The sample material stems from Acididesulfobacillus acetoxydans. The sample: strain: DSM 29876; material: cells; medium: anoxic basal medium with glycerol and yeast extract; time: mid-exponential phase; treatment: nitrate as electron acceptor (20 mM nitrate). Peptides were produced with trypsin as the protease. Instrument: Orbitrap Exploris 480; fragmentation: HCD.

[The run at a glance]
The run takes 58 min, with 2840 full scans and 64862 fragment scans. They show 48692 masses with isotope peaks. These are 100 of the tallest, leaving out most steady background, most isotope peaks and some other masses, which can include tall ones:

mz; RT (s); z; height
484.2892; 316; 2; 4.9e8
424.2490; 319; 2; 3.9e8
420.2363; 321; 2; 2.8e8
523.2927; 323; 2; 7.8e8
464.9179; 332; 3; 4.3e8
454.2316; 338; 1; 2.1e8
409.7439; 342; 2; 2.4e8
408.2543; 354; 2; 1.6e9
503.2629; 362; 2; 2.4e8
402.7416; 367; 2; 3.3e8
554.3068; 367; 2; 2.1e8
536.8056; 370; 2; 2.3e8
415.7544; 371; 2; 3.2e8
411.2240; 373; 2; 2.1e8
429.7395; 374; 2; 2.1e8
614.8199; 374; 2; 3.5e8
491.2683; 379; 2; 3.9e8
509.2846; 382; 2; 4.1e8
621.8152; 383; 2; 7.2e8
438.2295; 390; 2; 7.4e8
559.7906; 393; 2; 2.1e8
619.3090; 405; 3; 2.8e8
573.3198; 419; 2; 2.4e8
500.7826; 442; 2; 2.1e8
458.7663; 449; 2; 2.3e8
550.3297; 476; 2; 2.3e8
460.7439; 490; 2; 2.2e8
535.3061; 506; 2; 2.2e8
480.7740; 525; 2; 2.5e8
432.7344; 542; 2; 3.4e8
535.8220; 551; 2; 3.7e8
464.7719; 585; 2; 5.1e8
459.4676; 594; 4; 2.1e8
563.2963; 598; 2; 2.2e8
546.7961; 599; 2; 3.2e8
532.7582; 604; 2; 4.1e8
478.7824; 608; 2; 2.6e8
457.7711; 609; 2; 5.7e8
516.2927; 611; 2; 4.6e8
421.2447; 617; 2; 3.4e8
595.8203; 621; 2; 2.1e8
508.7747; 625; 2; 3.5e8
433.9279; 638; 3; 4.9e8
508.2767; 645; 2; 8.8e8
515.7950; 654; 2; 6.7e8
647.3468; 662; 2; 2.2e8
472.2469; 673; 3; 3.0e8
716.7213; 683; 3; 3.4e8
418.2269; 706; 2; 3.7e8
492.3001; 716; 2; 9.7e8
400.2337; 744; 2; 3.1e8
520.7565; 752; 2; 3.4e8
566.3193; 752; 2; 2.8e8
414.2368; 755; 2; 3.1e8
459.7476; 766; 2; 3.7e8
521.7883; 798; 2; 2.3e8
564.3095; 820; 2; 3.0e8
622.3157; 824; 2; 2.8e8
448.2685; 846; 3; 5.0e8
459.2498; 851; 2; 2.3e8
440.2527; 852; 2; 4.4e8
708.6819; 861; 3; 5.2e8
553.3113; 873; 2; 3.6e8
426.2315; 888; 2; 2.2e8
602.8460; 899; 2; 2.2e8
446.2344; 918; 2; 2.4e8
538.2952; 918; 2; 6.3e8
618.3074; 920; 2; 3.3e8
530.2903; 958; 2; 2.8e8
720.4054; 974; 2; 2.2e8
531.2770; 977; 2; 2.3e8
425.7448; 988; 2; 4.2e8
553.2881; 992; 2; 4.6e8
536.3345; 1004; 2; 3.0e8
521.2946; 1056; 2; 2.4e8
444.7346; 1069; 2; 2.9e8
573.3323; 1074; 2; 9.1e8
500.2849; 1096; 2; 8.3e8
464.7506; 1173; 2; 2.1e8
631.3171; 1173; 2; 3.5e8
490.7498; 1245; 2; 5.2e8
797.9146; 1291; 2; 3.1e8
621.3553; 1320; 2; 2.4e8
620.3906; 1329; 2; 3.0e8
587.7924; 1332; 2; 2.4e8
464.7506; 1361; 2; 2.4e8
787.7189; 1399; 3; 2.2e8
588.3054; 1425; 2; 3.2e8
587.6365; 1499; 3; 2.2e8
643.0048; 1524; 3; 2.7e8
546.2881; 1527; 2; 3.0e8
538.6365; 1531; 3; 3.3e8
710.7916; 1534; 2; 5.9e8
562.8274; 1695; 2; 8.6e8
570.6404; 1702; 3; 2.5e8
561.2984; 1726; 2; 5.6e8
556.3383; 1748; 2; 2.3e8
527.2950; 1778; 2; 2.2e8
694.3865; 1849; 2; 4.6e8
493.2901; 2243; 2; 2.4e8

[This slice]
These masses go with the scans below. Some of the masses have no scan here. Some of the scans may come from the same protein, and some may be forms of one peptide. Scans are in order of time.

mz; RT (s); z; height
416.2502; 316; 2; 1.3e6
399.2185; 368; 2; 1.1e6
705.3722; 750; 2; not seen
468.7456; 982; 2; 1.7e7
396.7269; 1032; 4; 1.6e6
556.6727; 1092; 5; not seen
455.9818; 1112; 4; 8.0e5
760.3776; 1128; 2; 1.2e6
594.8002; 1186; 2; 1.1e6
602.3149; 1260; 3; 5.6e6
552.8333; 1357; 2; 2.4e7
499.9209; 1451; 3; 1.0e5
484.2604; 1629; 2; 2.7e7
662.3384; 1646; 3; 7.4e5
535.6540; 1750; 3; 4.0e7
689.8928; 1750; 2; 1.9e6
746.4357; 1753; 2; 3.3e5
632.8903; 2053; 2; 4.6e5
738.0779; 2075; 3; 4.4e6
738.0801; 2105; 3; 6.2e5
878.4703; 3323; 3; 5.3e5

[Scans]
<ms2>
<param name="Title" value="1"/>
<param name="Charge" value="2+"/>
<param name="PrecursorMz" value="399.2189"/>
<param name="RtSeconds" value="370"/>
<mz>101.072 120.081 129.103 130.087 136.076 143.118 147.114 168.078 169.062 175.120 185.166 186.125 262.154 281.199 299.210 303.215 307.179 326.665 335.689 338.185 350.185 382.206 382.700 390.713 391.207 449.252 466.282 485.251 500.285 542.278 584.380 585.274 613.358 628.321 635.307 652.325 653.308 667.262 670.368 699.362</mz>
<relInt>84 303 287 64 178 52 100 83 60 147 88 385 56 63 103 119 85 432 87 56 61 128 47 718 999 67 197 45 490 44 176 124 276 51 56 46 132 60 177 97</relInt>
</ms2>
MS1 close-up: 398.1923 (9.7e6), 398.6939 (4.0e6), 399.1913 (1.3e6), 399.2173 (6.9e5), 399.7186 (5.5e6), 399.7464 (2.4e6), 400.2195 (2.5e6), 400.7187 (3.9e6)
Candidate: VIAHDSR
Certainty: tentative, 45%
Source protein: Phosphoglucomutase (DEACI_2489, A0A8S0X5N7), if the peptide is right
Interpreted peaks: 175.120: y1, 262.154: y2, 585.274: y5, 185.166: a2

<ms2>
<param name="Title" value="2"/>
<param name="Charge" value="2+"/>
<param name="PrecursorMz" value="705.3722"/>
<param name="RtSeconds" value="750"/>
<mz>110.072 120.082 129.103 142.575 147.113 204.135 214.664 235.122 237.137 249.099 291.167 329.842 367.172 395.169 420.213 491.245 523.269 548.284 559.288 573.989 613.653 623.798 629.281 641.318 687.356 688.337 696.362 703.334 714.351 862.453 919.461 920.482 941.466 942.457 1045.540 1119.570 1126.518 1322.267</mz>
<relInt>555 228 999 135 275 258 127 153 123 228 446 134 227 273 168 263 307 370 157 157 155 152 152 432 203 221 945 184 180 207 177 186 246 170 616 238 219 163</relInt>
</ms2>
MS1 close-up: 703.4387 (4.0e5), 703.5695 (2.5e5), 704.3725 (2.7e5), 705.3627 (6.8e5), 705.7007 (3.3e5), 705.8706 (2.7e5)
Candidate: LRYDGWKAEGSK
Certainty: good, 90%
Source protein: Trimethylamine methyltransferase MttB (DEACI_1266, A0A8S0VWA2)
Interpreted peaks: 147.113: y1, 291.167: y3, 420.213: y4, 491.245: y5, 862.453: y8, 548.284: b4, 919.461: b7, 1119.570: b9, 129.103: y1-H2O, 623.798: b11-NH3^2+, 696.362: parent-H2O^2+

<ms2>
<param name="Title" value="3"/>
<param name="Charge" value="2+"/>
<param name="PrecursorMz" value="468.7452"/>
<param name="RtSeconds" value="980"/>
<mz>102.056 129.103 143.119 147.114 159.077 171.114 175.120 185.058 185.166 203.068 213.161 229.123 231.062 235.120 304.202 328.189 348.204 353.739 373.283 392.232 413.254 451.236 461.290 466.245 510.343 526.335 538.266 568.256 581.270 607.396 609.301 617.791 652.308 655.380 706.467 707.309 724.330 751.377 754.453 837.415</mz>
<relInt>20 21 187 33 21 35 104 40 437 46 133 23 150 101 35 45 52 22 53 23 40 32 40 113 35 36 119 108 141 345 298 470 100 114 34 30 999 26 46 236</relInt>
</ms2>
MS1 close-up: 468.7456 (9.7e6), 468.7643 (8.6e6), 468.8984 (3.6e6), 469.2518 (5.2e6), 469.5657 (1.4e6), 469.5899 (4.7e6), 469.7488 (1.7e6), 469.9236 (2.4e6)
Candidate: VLDASFER
Certainty: firm, 99%
Source protein: Phosphoglucomutase (DEACI_2489, A0A8S0X5N7)
Interpreted peaks: 175.120: y1, 451.236: y3, 538.266: y4, 609.301: y5, 724.330: y6, 837.415: y7, 213.161: b2, 328.189: b3, 707.309: y6-NH3, 185.166: a2, 159.077: internal-AS, 102.056: immonium E
Probable second peptide in the scan: KGQVLEVADGYAR, 3+, precursor 469.26. Ions: 413.254: b4, 466.245: y4, 526.335: b5, 581.270: y5, 652.308: y6, 655.380: b6, 751.377: y7, 754.453: b7

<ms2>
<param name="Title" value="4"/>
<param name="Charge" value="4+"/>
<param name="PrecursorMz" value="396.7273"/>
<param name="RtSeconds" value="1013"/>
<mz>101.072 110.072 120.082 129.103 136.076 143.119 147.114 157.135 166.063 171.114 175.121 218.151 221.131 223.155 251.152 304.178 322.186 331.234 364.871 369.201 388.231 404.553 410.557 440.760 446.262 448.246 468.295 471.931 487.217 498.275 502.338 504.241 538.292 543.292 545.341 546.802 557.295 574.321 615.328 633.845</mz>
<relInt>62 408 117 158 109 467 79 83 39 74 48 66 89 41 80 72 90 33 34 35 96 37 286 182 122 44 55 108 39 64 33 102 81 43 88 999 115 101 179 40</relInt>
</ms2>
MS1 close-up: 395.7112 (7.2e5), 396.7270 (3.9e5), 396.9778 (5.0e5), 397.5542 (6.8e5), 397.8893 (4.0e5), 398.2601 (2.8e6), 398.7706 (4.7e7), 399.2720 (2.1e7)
Candidate: GLALHPDLLREHGR
Certainty: firm, 99%
Source protein: Phosphoglucomutase (DEACI_2489, A0A8S0X5N7)
Interpreted peaks: 175.121: y1, 369.201: y3, 440.760: y7^2+, 498.275: y8^2+, 546.802: y9^2+, 364.871: y9^3+, 615.328: y10^2+, 410.557: y10^3+, 448.246: y11^3+, 471.931: y12^3+, 171.114: b2, 538.292: y9-NH3^2+, 143.119: a2, 223.155: internal-LH-CO, 251.152: internal-LH, 110.072: immonium H

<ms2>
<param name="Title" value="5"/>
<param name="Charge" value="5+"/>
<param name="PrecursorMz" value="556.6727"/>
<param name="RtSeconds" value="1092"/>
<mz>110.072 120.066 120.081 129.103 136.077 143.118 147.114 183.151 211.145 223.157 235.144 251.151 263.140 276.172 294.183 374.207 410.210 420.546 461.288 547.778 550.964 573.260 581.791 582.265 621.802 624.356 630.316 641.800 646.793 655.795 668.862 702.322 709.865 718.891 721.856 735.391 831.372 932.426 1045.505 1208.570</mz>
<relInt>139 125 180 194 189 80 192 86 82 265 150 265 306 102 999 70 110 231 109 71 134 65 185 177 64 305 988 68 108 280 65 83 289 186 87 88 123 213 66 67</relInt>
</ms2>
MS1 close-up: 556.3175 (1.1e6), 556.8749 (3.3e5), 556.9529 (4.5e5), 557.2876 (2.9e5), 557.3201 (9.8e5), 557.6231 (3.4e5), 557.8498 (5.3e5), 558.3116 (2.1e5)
Candidate: FGHYKEGQESFPLPGKEGREEMAR
Certainty: tentative, 60%
Source protein: Phosphoglucomutase (DEACI_2489, A0A8S0X5N7), if the peptide is right
Interpreted peaks: 581.791: y10^2+, 630.316: y11^2+, 420.546: y11^3+, 735.391: y13^2+, 582.265: b10^2+, 655.795: b11^2+, 621.802: y11-NH3^2+, 573.260: b10-H2O^2+, 646.793: b11-H2O^2+, 110.072: immonium H, 120.081: immonium F, 136.077: immonium Y
Probable second peptide in the scan: HIPIYLTEDM[Oxidation]VGHK, 3+, precursor 556.95. Ions: 147.114: y1, 251.151: b2, 461.288: b4, 624.356: b5, 831.372: y7, 932.426: y8, 1045.505: y9, 1208.570: y10

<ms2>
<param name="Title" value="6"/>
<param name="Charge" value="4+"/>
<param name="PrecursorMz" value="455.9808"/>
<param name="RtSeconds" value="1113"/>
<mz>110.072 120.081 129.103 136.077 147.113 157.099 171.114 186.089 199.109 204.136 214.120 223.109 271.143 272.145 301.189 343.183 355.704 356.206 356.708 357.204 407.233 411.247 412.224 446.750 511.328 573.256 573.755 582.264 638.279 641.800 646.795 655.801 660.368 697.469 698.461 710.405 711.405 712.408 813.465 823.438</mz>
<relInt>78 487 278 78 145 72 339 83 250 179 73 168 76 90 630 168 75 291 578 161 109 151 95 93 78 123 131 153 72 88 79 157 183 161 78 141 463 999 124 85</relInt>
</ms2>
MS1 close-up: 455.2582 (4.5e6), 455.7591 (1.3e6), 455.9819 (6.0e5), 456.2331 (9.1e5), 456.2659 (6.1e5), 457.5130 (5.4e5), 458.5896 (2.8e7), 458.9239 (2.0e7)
Candidate: FGHYKEGQESFPLPGK
Certainty: good, 90%
Source protein: Phosphoglucomutase (DEACI_2489, A0A8S0X5N7)
Interpreted peaks: 147.113: y1, 204.136: y2, 301.189: y3, 511.328: y5, 582.264: b10^2+, 655.801: b11^2+, 129.103: y1-H2O, 573.256: b10-H2O^2+, 573.755: b10-NH3^2+, 646.795: b11-H2O^2+, 110.072: immonium H, 120.081: immonium F, 136.077: immonium Y

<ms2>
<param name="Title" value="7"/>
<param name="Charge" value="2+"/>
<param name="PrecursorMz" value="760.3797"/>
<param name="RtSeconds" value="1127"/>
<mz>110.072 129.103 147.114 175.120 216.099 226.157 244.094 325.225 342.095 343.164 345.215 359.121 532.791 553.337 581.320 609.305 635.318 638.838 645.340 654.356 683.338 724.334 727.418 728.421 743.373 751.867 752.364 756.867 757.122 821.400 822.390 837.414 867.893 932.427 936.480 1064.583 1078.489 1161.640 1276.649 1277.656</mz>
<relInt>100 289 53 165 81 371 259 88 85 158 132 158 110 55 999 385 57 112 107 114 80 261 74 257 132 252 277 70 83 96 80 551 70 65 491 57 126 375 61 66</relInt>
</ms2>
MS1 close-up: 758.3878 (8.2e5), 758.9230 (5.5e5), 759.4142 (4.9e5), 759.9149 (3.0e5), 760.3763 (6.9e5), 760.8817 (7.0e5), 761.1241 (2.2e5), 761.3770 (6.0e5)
Against scan 3, the neutral mass is about 583.27 Da heavier. The peaks in common include that scan's y1, y5, y6 and y7.
Candidate: NEDPKVLDASFER
Certainty: firm, 99%
Source protein: Phosphoglucomutase (DEACI_2489, A0A8S0X5N7)
Interpreted peaks: 175.120: y1, 609.305: y5, 724.334: y6, 837.414: y7, 936.480: y8, 1064.583: y9, 532.791: y9^2+, 1161.640: y10, 581.320: y10^2+, 1276.649: y11, 638.838: y11^2+, 244.094: b2, 359.121: b3, 683.338: b6, 342.095: b3-NH3, 216.099: a2, 751.867: parent-NH3^2+, 226.157: internal-PK, 325.225: internal-PKV, 553.337: internal-PKVLD, 752.364: parent-NH3^2+ 13C, 1277.656: y11 13C

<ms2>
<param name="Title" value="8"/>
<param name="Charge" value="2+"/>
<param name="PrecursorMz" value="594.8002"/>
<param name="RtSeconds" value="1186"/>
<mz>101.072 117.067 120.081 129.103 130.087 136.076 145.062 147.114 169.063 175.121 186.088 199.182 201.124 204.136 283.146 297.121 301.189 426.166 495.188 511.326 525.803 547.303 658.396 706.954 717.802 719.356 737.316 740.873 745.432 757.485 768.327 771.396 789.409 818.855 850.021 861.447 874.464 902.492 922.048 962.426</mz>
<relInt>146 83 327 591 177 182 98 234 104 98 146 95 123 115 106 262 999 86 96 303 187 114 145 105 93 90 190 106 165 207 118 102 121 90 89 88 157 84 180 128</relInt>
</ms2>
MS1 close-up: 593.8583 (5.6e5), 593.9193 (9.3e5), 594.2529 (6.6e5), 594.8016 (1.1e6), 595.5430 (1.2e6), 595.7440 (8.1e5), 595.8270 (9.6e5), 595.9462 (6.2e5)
Compared with scan 6, this peptide measures about 632.31 Da lighter. Shared peaks include that scan's y1, y2, y3 and y5.
Candidate: EGQESFPLPGK
Certainty: firm, 99%
Source protein: Phosphoglucomutase (DEACI_2489, A0A8S0X5N7)
Interpreted peaks: 147.114: y1, 204.136: y2, 301.189: y3, 511.326: y5, 658.396: y6, 745.432: y7, 874.464: y8, 129.103: y1-H2O, 130.087: y1-NH3, 169.063: b2-H2O, 297.121: b3-H2O, 426.166: b4-H2O, 186.088: internal-GQ, 101.072: immonium Q, 120.081: immonium F

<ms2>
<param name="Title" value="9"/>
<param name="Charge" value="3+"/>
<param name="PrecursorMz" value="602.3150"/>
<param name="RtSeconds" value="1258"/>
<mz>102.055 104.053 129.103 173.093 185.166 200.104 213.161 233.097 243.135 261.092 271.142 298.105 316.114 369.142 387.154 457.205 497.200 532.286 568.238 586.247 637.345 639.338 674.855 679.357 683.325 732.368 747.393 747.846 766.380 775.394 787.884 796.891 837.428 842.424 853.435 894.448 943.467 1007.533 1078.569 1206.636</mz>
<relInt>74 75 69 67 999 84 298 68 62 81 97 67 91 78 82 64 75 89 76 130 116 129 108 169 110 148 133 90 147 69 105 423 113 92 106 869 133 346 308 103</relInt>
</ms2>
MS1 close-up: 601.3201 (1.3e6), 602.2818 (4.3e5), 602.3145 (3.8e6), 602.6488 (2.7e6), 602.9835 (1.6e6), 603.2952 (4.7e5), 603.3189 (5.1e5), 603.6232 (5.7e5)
Candidate: VIEDAAQAIGAEYNGRK
Certainty: firm, 99%
Source protein: DegT/DnrJ/EryC1/StrS aminotransferase family (DEACI_0259, A0A8S0VVJ4)
Interpreted peaks: 637.345: y5, 837.428: y7, 894.448: y8, 1007.533: y9, 1078.569: y10, 1206.636: y11, 639.338: y12^2+, 674.855: y13^2+, 732.368: y14^2+, 796.891: y15^2+, 853.435: y16^2+, 213.161: b2, 129.103: y1-H2O, 787.884: y15-H2O^2+, 185.166: a2, 200.104: internal-AQ, 243.135: internal-IE, 271.142: internal-AAQ, 298.105: internal-EDA-H2O, 316.114: internal-EDA, 387.154: internal-EDAA, 102.055: immonium E
Probable second peptide in the scan: METYFSGNVR, 2+, precursor 602.28. Ions: 261.092: b2, 532.286: y5, 679.357: y6, 842.424: y7, 943.467: y8

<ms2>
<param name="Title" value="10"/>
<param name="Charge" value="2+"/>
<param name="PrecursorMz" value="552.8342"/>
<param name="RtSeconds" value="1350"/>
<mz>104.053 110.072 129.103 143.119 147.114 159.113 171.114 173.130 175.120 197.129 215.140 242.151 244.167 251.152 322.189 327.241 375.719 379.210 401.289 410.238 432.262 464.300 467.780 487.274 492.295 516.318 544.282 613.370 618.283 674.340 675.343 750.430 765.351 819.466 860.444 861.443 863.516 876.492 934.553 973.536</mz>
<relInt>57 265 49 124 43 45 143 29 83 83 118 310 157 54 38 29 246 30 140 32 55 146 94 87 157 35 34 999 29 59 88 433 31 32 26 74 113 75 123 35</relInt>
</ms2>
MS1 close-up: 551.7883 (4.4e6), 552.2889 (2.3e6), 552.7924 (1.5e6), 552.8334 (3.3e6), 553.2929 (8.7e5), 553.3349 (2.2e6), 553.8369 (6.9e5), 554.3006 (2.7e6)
Against scan 4, this peptide measures about 479.23 Da lighter. The peaks in common include scan 4's b2 and y1. Shifted by that mass, divided by the ion's charge: that scan's y10^2+ to 375.719 (y6^2+ here).
Candidate: GLALHPDLLR
Certainty: firm, 99%
Source protein: Phosphoglucomutase (DEACI_2489, A0A8S0X5N7)
Interpreted peaks: 175.120: y1, 401.289: y3, 516.318: y4, 613.370: y5, 750.430: y6, 375.719: y6^2+, 863.516: y7, 432.262: y7^2+, 934.553: y8, 467.780: y8^2+, 171.114: b2, 242.151: b3, 492.295: b5, 143.119: a2, 464.300: a5, 251.152: internal-LH, 322.189: internal-ALH, 110.072: immonium H

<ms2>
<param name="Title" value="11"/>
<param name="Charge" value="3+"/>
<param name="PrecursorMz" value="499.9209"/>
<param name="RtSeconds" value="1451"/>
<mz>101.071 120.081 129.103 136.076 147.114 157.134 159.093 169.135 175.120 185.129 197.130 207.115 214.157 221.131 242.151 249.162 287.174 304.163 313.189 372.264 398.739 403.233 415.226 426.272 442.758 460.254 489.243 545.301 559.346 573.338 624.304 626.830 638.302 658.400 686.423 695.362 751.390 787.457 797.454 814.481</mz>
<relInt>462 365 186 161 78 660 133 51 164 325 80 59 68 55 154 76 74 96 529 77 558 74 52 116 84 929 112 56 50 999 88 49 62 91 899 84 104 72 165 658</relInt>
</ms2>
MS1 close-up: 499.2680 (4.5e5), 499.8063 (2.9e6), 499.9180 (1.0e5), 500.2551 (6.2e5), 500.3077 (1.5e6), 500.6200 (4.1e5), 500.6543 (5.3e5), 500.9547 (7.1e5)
Candidate: FRYLDQWNEAR
Certainty: good, 85%
Source protein: DegT/DnrJ/EryC1/StrS aminotransferase family (DEACI_0259, A0A8S0VVJ4)
Interpreted peaks: 175.120: y1, 489.243: y4, 695.362: b5, 101.071: immonium Q, 120.081: immonium F, 136.076: immonium Y, 159.093: immonium W
Probable second peptide in the scan: ALQILGVER, 2+, precursor 499.81. Ions: 185.129: b2, 304.163: y2, 313.189: b3, 403.233: y3, 426.272: b4, 460.254: y4, 573.338: y5, 686.423: y6, 814.481: y7

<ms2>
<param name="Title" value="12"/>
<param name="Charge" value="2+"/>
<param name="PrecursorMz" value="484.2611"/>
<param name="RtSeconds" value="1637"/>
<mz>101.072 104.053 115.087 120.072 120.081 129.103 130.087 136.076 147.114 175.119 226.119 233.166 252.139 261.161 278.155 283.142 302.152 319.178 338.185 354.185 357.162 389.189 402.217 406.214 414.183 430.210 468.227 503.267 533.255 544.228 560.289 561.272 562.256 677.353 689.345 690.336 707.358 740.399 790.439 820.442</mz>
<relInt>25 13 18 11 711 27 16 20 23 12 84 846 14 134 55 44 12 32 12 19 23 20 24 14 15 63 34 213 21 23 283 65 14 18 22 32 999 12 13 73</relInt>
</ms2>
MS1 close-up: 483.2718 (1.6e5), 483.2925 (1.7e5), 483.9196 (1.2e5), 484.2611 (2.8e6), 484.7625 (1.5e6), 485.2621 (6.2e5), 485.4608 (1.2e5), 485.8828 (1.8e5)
Candidate: FIFGPQMK
Certainty: firm, 99%
Source protein: DegT/DnrJ/EryC1/StrS aminotransferase family (DEACI_0259, A0A8S0VVJ4)
Interpreted peaks: 147.114: y1, 278.155: y2, 406.214: y3, 503.267: y4, 252.139: y4^2+, 560.289: y5, 707.358: y6, 354.185: y6^2+, 820.442: y7, 261.161: b2, 129.103: y1-H2O, 130.087: y1-NH3, 389.189: y3-NH3, 690.336: y6-NH3, 233.166: a2, 226.119: internal-PQ, 283.142: internal-GPQ, 302.152: internal-FGP, 357.162: internal-PQM, 414.183: internal-GPQM, 430.210: internal-FGPQ, 101.072: immonium Q, 104.053: immonium M, 120.081: immonium F

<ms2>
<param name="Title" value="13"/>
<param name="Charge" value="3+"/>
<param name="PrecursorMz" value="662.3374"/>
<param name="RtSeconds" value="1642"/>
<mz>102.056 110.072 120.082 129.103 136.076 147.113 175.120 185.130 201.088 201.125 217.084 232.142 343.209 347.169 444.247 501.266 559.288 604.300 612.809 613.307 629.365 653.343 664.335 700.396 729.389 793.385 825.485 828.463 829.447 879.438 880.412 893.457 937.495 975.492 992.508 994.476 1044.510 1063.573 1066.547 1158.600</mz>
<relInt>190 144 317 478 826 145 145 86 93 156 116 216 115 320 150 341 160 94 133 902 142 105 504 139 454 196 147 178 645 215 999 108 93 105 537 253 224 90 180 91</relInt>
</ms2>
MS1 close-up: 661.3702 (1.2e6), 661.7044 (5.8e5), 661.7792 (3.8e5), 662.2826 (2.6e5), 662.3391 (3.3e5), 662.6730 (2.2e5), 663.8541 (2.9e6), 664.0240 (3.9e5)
Candidate: KTTQGLAEYISEYGPEAK
Certainty: firm, 99%
Source protein: Phosphoglucomutase (DEACI_2489, A0A8S0X5N7)
Interpreted peaks: 147.113: y1, 444.247: y4, 501.266: y5, 664.335: y6, 793.385: y7, 880.412: y8, 629.365: b6, 700.396: b7, 829.447: b8, 992.508: b9, 129.103: y1-H2O, 201.125: y2-NH3, 975.492: b9-NH3, 185.130: internal-LA, 201.088: internal-AE, 217.084: internal-SE, 102.056: immonium E, 136.076: immonium Y

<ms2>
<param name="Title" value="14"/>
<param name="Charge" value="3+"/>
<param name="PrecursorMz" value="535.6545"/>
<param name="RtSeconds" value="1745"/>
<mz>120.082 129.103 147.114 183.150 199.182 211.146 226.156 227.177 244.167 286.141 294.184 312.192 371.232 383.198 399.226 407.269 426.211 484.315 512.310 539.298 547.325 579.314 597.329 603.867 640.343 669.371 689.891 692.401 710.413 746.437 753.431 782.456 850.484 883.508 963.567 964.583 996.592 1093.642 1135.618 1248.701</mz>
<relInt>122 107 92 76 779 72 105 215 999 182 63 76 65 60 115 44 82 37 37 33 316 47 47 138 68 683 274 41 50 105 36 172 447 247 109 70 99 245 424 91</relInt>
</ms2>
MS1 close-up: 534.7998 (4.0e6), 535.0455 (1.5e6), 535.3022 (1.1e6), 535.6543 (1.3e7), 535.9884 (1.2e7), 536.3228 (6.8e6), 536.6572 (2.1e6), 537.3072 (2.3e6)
Candidate: LLGDLPLTLPGRDPK
Certainty: firm, 99%
Source protein: DegT/DnrJ/EryC1/StrS aminotransferase family (DEACI_0259, A0A8S0VVJ4)
Interpreted peaks: 147.114: y1, 244.167: y2, 669.371: y6, 782.456: y7, 883.508: y8, 996.592: y9, 1093.642: y10, 547.325: y10^2+, 603.867: y11^2+, 689.891: y13^2+, 746.437: y14^2+, 227.177: b2, 399.226: b4, 512.310: b5, 129.103: y1-H2O, 226.156: y2-H2O, 199.182: a2, 371.232: a4, 484.315: a5, 183.150: internal-LP-CO, 211.146: internal-LP, 286.141: internal-LGD, 294.184: internal-PLT-H2O, 312.192: internal-PLT, 426.211: internal-PGRD

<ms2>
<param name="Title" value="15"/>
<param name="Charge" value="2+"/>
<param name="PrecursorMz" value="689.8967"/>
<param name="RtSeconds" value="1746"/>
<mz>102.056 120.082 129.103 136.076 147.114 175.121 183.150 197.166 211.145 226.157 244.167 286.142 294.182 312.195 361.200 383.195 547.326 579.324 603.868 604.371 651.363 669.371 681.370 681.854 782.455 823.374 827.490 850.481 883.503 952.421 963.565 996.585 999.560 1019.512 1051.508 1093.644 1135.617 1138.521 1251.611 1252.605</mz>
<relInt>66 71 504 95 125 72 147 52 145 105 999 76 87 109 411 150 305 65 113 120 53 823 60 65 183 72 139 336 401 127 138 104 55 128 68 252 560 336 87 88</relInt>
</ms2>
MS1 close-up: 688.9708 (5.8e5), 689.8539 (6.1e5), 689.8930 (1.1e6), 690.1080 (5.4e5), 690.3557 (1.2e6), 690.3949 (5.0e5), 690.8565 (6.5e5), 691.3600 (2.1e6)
Compared with scan 14, the neutral mass is about 226.16 Da lighter. The two peak together, so the shorter may have broken off the longer in the ion source. The peaks in common include that scan's y2, y6, y7, y8, y9, y10, y10^2+ and y11^2+. Moved by the same mass: that scan's b5 to 286.142 (b3 here).
Candidate: GDLPLTLPGRDPK
Certainty: firm, 99%
Source protein: DegT/DnrJ/EryC1/StrS aminotransferase family (DEACI_0259, A0A8S0VVJ4)
Interpreted peaks: 147.114: y1, 244.167: y2, 669.371: y6, 782.455: y7, 883.503: y8, 996.585: y9, 1093.644: y10, 547.326: y10^2+, 603.868: y11^2+, 286.142: b3, 383.195: b4, 1135.617: b11, 129.103: y1-H2O, 226.157: y2-H2O, 651.363: y6-H2O, 183.150: internal-LP-CO, 211.145: internal-LP, 294.182: internal-PLT-H2O, 312.195: internal-PLT, 604.371: y11^2+ 13C

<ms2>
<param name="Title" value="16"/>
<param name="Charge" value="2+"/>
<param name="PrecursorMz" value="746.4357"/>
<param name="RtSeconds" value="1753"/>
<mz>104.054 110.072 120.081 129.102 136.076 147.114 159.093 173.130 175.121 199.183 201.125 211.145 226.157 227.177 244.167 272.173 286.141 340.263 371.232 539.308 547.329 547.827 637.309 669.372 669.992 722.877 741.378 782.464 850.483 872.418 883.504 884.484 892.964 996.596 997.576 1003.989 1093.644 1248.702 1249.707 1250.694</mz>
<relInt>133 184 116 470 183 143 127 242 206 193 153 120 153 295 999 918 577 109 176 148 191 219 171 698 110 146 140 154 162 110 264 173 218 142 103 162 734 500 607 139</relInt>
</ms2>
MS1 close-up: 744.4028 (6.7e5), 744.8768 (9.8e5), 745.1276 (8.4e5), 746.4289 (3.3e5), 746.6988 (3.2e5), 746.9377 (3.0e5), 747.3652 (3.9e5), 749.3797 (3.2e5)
Against scan 15, the neutral mass is about 113.08 Da heavier. The peaks in common include scan 15's y1, y2, y6, y7, y8, y9, y10 and y10^2+. Shifted by that mass: scan 15's b11 to 1248.702 (b12 here).
Candidate: LGDLPLTLPGRDPK
Certainty: firm, 99%
Source protein: DegT/DnrJ/EryC1/StrS aminotransferase family (DEACI_0259, A0A8S0VVJ4)
Interpreted peaks: 147.114: y1, 244.167: y2, 669.372: y6, 782.464: y7, 883.504: y8, 996.596: y9, 1093.644: y10, 547.329: y10^2+, 286.141: b3, 1248.702: b12, 129.102: y1-H2O, 226.157: y2-H2O, 211.145: internal-LP, 547.827: y10^2+ 13C, 1249.707: b12 13C

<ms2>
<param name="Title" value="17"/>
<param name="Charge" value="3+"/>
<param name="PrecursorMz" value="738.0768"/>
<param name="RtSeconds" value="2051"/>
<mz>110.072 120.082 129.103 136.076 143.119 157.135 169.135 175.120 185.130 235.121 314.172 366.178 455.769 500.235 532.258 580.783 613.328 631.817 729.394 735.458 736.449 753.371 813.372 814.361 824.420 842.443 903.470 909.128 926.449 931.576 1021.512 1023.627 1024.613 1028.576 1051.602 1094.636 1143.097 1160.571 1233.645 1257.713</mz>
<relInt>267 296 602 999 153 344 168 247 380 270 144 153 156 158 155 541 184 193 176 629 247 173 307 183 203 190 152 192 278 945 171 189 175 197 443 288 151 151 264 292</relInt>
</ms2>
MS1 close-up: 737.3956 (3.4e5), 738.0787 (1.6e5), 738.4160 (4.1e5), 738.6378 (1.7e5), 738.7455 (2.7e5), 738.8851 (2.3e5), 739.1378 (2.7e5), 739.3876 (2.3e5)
Candidate: LAEADIASAIYYPVPLHLQK
Certainty: good, 90%
Source protein: DegT/DnrJ/EryC1/StrS aminotransferase family (DEACI_0259, A0A8S0VVJ4)
Interpreted peaks: 735.458: y6, 931.576: y8, 1094.636: y9, 1257.713: y10, 185.130: b2, 314.172: b3, 500.235: b5, 613.328: b6, 842.443: b9, 129.103: y1-H2O, 753.371: b8-H2O, 824.420: b9-H2O, 157.135: a2, 110.072: immonium H, 136.076: immonium Y

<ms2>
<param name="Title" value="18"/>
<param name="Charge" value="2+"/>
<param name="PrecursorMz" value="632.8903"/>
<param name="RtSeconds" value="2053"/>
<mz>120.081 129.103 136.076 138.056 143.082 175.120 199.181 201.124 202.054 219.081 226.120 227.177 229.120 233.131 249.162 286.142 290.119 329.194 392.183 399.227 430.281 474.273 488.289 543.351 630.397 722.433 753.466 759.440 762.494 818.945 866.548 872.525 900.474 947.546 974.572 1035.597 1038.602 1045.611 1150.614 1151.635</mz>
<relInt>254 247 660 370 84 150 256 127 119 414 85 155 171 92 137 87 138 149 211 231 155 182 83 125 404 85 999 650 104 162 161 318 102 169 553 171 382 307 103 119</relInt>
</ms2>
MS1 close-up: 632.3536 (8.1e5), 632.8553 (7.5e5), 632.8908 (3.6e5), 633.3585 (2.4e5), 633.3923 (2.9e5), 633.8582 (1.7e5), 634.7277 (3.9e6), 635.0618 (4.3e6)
Compared with scan 14, the neutral mass is about 340.18 Da lighter. Recurring here: scan 14's b2 and b4. Moved by the same mass: scan 14's y6 to 329.194 (y3 here), y10 to 753.466 (y7 here).
Candidate: LLGDLPLTLPGR
Certainty: firm, 99%
Source protein: DegT/DnrJ/EryC1/StrS aminotransferase family (DEACI_0259, A0A8S0VVJ4)
Interpreted peaks: 175.120: y1, 329.194: y3, 753.466: y7, 866.548: y8, 1038.602: y10, 227.177: b2, 399.227: b4, 199.181: a2, 286.142: internal-LGD
Probable second peptide in the scan: LDYLESLALAR, 2+, precursor 632.35. Ions: 229.120: b2, 392.183: b3, 430.281: y4, 630.397: y6, 759.440: y7, 872.525: y8, 1150.614: y10

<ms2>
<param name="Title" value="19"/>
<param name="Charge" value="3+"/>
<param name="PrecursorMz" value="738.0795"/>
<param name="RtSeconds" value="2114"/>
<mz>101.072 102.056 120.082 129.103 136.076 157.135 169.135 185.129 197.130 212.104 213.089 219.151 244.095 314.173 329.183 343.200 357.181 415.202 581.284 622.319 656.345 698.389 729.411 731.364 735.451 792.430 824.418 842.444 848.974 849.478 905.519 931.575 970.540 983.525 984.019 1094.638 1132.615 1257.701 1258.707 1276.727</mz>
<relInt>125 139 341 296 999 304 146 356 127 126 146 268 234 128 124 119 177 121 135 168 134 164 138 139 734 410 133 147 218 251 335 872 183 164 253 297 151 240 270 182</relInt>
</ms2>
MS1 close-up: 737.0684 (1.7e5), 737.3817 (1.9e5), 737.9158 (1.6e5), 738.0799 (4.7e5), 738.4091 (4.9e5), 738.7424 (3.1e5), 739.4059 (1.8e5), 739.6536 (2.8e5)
Same precursor as scan 17. Shared peaks include that scan's b2, b3, y6, y8, y9 and y10.
Candidate: LAEADIASAIYYPVPLHLQK
Certainty: good, 90%
Source protein: DegT/DnrJ/EryC1/StrS aminotransferase family (DEACI_0259, A0A8S0VVJ4)
Interpreted peaks: 735.451: y6, 931.575: y8, 1094.638: y9, 1257.701: y10, 185.129: b2, 314.173: b3, 129.103: y1-H2O, 824.418: b9-H2O, 157.135: a2, 169.135: internal-PV-CO, 197.130: internal-PV, 343.200: internal-IASA, 101.072: immonium Q, 102.056: immonium E, 136.076: immonium Y, 1258.707: y10 13C

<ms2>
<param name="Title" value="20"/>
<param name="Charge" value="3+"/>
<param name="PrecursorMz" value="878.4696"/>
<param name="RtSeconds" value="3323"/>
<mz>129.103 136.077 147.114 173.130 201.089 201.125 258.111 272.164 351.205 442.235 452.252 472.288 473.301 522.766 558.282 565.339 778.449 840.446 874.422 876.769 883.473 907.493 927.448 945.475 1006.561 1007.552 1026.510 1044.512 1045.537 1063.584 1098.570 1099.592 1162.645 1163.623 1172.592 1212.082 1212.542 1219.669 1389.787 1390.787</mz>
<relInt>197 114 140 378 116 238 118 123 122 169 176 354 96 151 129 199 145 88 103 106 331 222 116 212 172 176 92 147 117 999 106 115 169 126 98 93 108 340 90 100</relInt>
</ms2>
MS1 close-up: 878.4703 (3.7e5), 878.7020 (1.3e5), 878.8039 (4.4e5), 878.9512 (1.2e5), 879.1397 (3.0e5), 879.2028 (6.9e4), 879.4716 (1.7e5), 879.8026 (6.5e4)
Candidate: TVASTDLADAVAEGLGVGVENVLTGFK
Certainty: firm, 99%
Source protein: Phosphoglucomutase (DEACI_2489, A0A8S0X5N7)
Interpreted peaks: 147.114: y1, 351.205: y3, 452.252: y4, 565.339: y5, 778.449: y7, 907.493: y8, 1006.561: y9, 1063.584: y10, 1162.645: y11, 1219.669: y12, 1389.787: y14, 201.125: b2, 272.164: b3, 874.422: b9, 1044.512: b11, 129.103: y1-H2O, 1172.592: y24-H2O^2+, 442.235: b5-H2O, 927.448: b10-H2O, 1026.510: b11-H2O, 173.130: a2, 201.089: internal-AE, 258.111: internal-ADA, 1390.787: y14 13C

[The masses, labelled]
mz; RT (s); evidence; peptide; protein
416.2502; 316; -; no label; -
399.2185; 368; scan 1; VIAHDSR (only a guess); Phosphoglucomutase (A0A8S0X5N7), if the peptide is right
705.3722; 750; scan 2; LRYDGWKAEGSK; Trimethylamine methyltransferase MttB (A0A8S0VWA2)
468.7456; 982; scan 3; VLDASFER; Phosphoglucomutase (A0A8S0X5N7)
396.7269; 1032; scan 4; GLALHPDLLREHGR; Phosphoglucomutase (A0A8S0X5N7)
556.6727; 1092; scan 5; FGHYKEGQESFPLPGKEGREEMAR (uncertain); Phosphoglucomutase (A0A8S0X5N7), if the peptide is right
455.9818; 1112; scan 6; FGHYKEGQESFPLPGK; Phosphoglucomutase (A0A8S0X5N7)
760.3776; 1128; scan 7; NEDPKVLDASFER; Phosphoglucomutase (A0A8S0X5N7)
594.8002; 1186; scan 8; EGQESFPLPGK; Phosphoglucomutase (A0A8S0X5N7)
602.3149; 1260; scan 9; VIEDAAQAIGAEYNGRK; DegT/DnrJ/EryC1/StrS aminotransferase family (A0A8S0VVJ4)
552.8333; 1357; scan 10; GLALHPDLLR; Phosphoglucomutase (A0A8S0X5N7)
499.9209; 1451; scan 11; FRYLDQWNEAR; DegT/DnrJ/EryC1/StrS aminotransferase family (A0A8S0VVJ4)
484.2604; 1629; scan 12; FIFGPQMK; DegT/DnrJ/EryC1/StrS aminotransferase family (A0A8S0VVJ4)
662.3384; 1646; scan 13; KTTQGLAEYISEYGPEAK; Phosphoglucomutase (A0A8S0X5N7)
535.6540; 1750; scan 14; LLGDLPLTLPGRDPK; DegT/DnrJ/EryC1/StrS aminotransferase family (A0A8S0VVJ4)
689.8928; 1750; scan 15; GDLPLTLPGRDPK; DegT/DnrJ/EryC1/StrS aminotransferase family (A0A8S0VVJ4)
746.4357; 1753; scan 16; LGDLPLTLPGRDPK; DegT/DnrJ/EryC1/StrS aminotransferase family (A0A8S0VVJ4)
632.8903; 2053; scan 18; LLGDLPLTLPGR; DegT/DnrJ/EryC1/StrS aminotransferase family (A0A8S0VVJ4)
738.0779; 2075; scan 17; LAEADIASAIYYPVPLHLQK; DegT/DnrJ/EryC1/StrS aminotransferase family (A0A8S0VVJ4)
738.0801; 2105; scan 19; LAEADIASAIYYPVPLHLQK; DegT/DnrJ/EryC1/StrS aminotransferase family (A0A8S0VVJ4)
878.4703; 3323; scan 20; TVASTDLADAVAEGLGVGVENVLTGFK; Phosphoglucomutase (A0A8S0X5N7)

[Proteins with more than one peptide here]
- Scans 3, 4, 6, 7, 8, 10, 13 and 20: 8 peptides of Phosphoglucomutase (DEACI_2489, A0A8S0X5N7). These scans cover residues 65-82, 215-228, 356-382, 453-468 and 553-565 of its 586 residues. Scans 1 and 5 may belong here too.
- Scans 9, 11, 12, 14, 15, 16, 17, 18 and 19: 8 peptides of DegT/DnrJ/EryC1/StrS aminotransferase family (DEACI_0259, A0A8S0VVJ4). These scans cover residues 32-39, 154-170, 243-253, 263-277 and 299-318 of its 366 residues.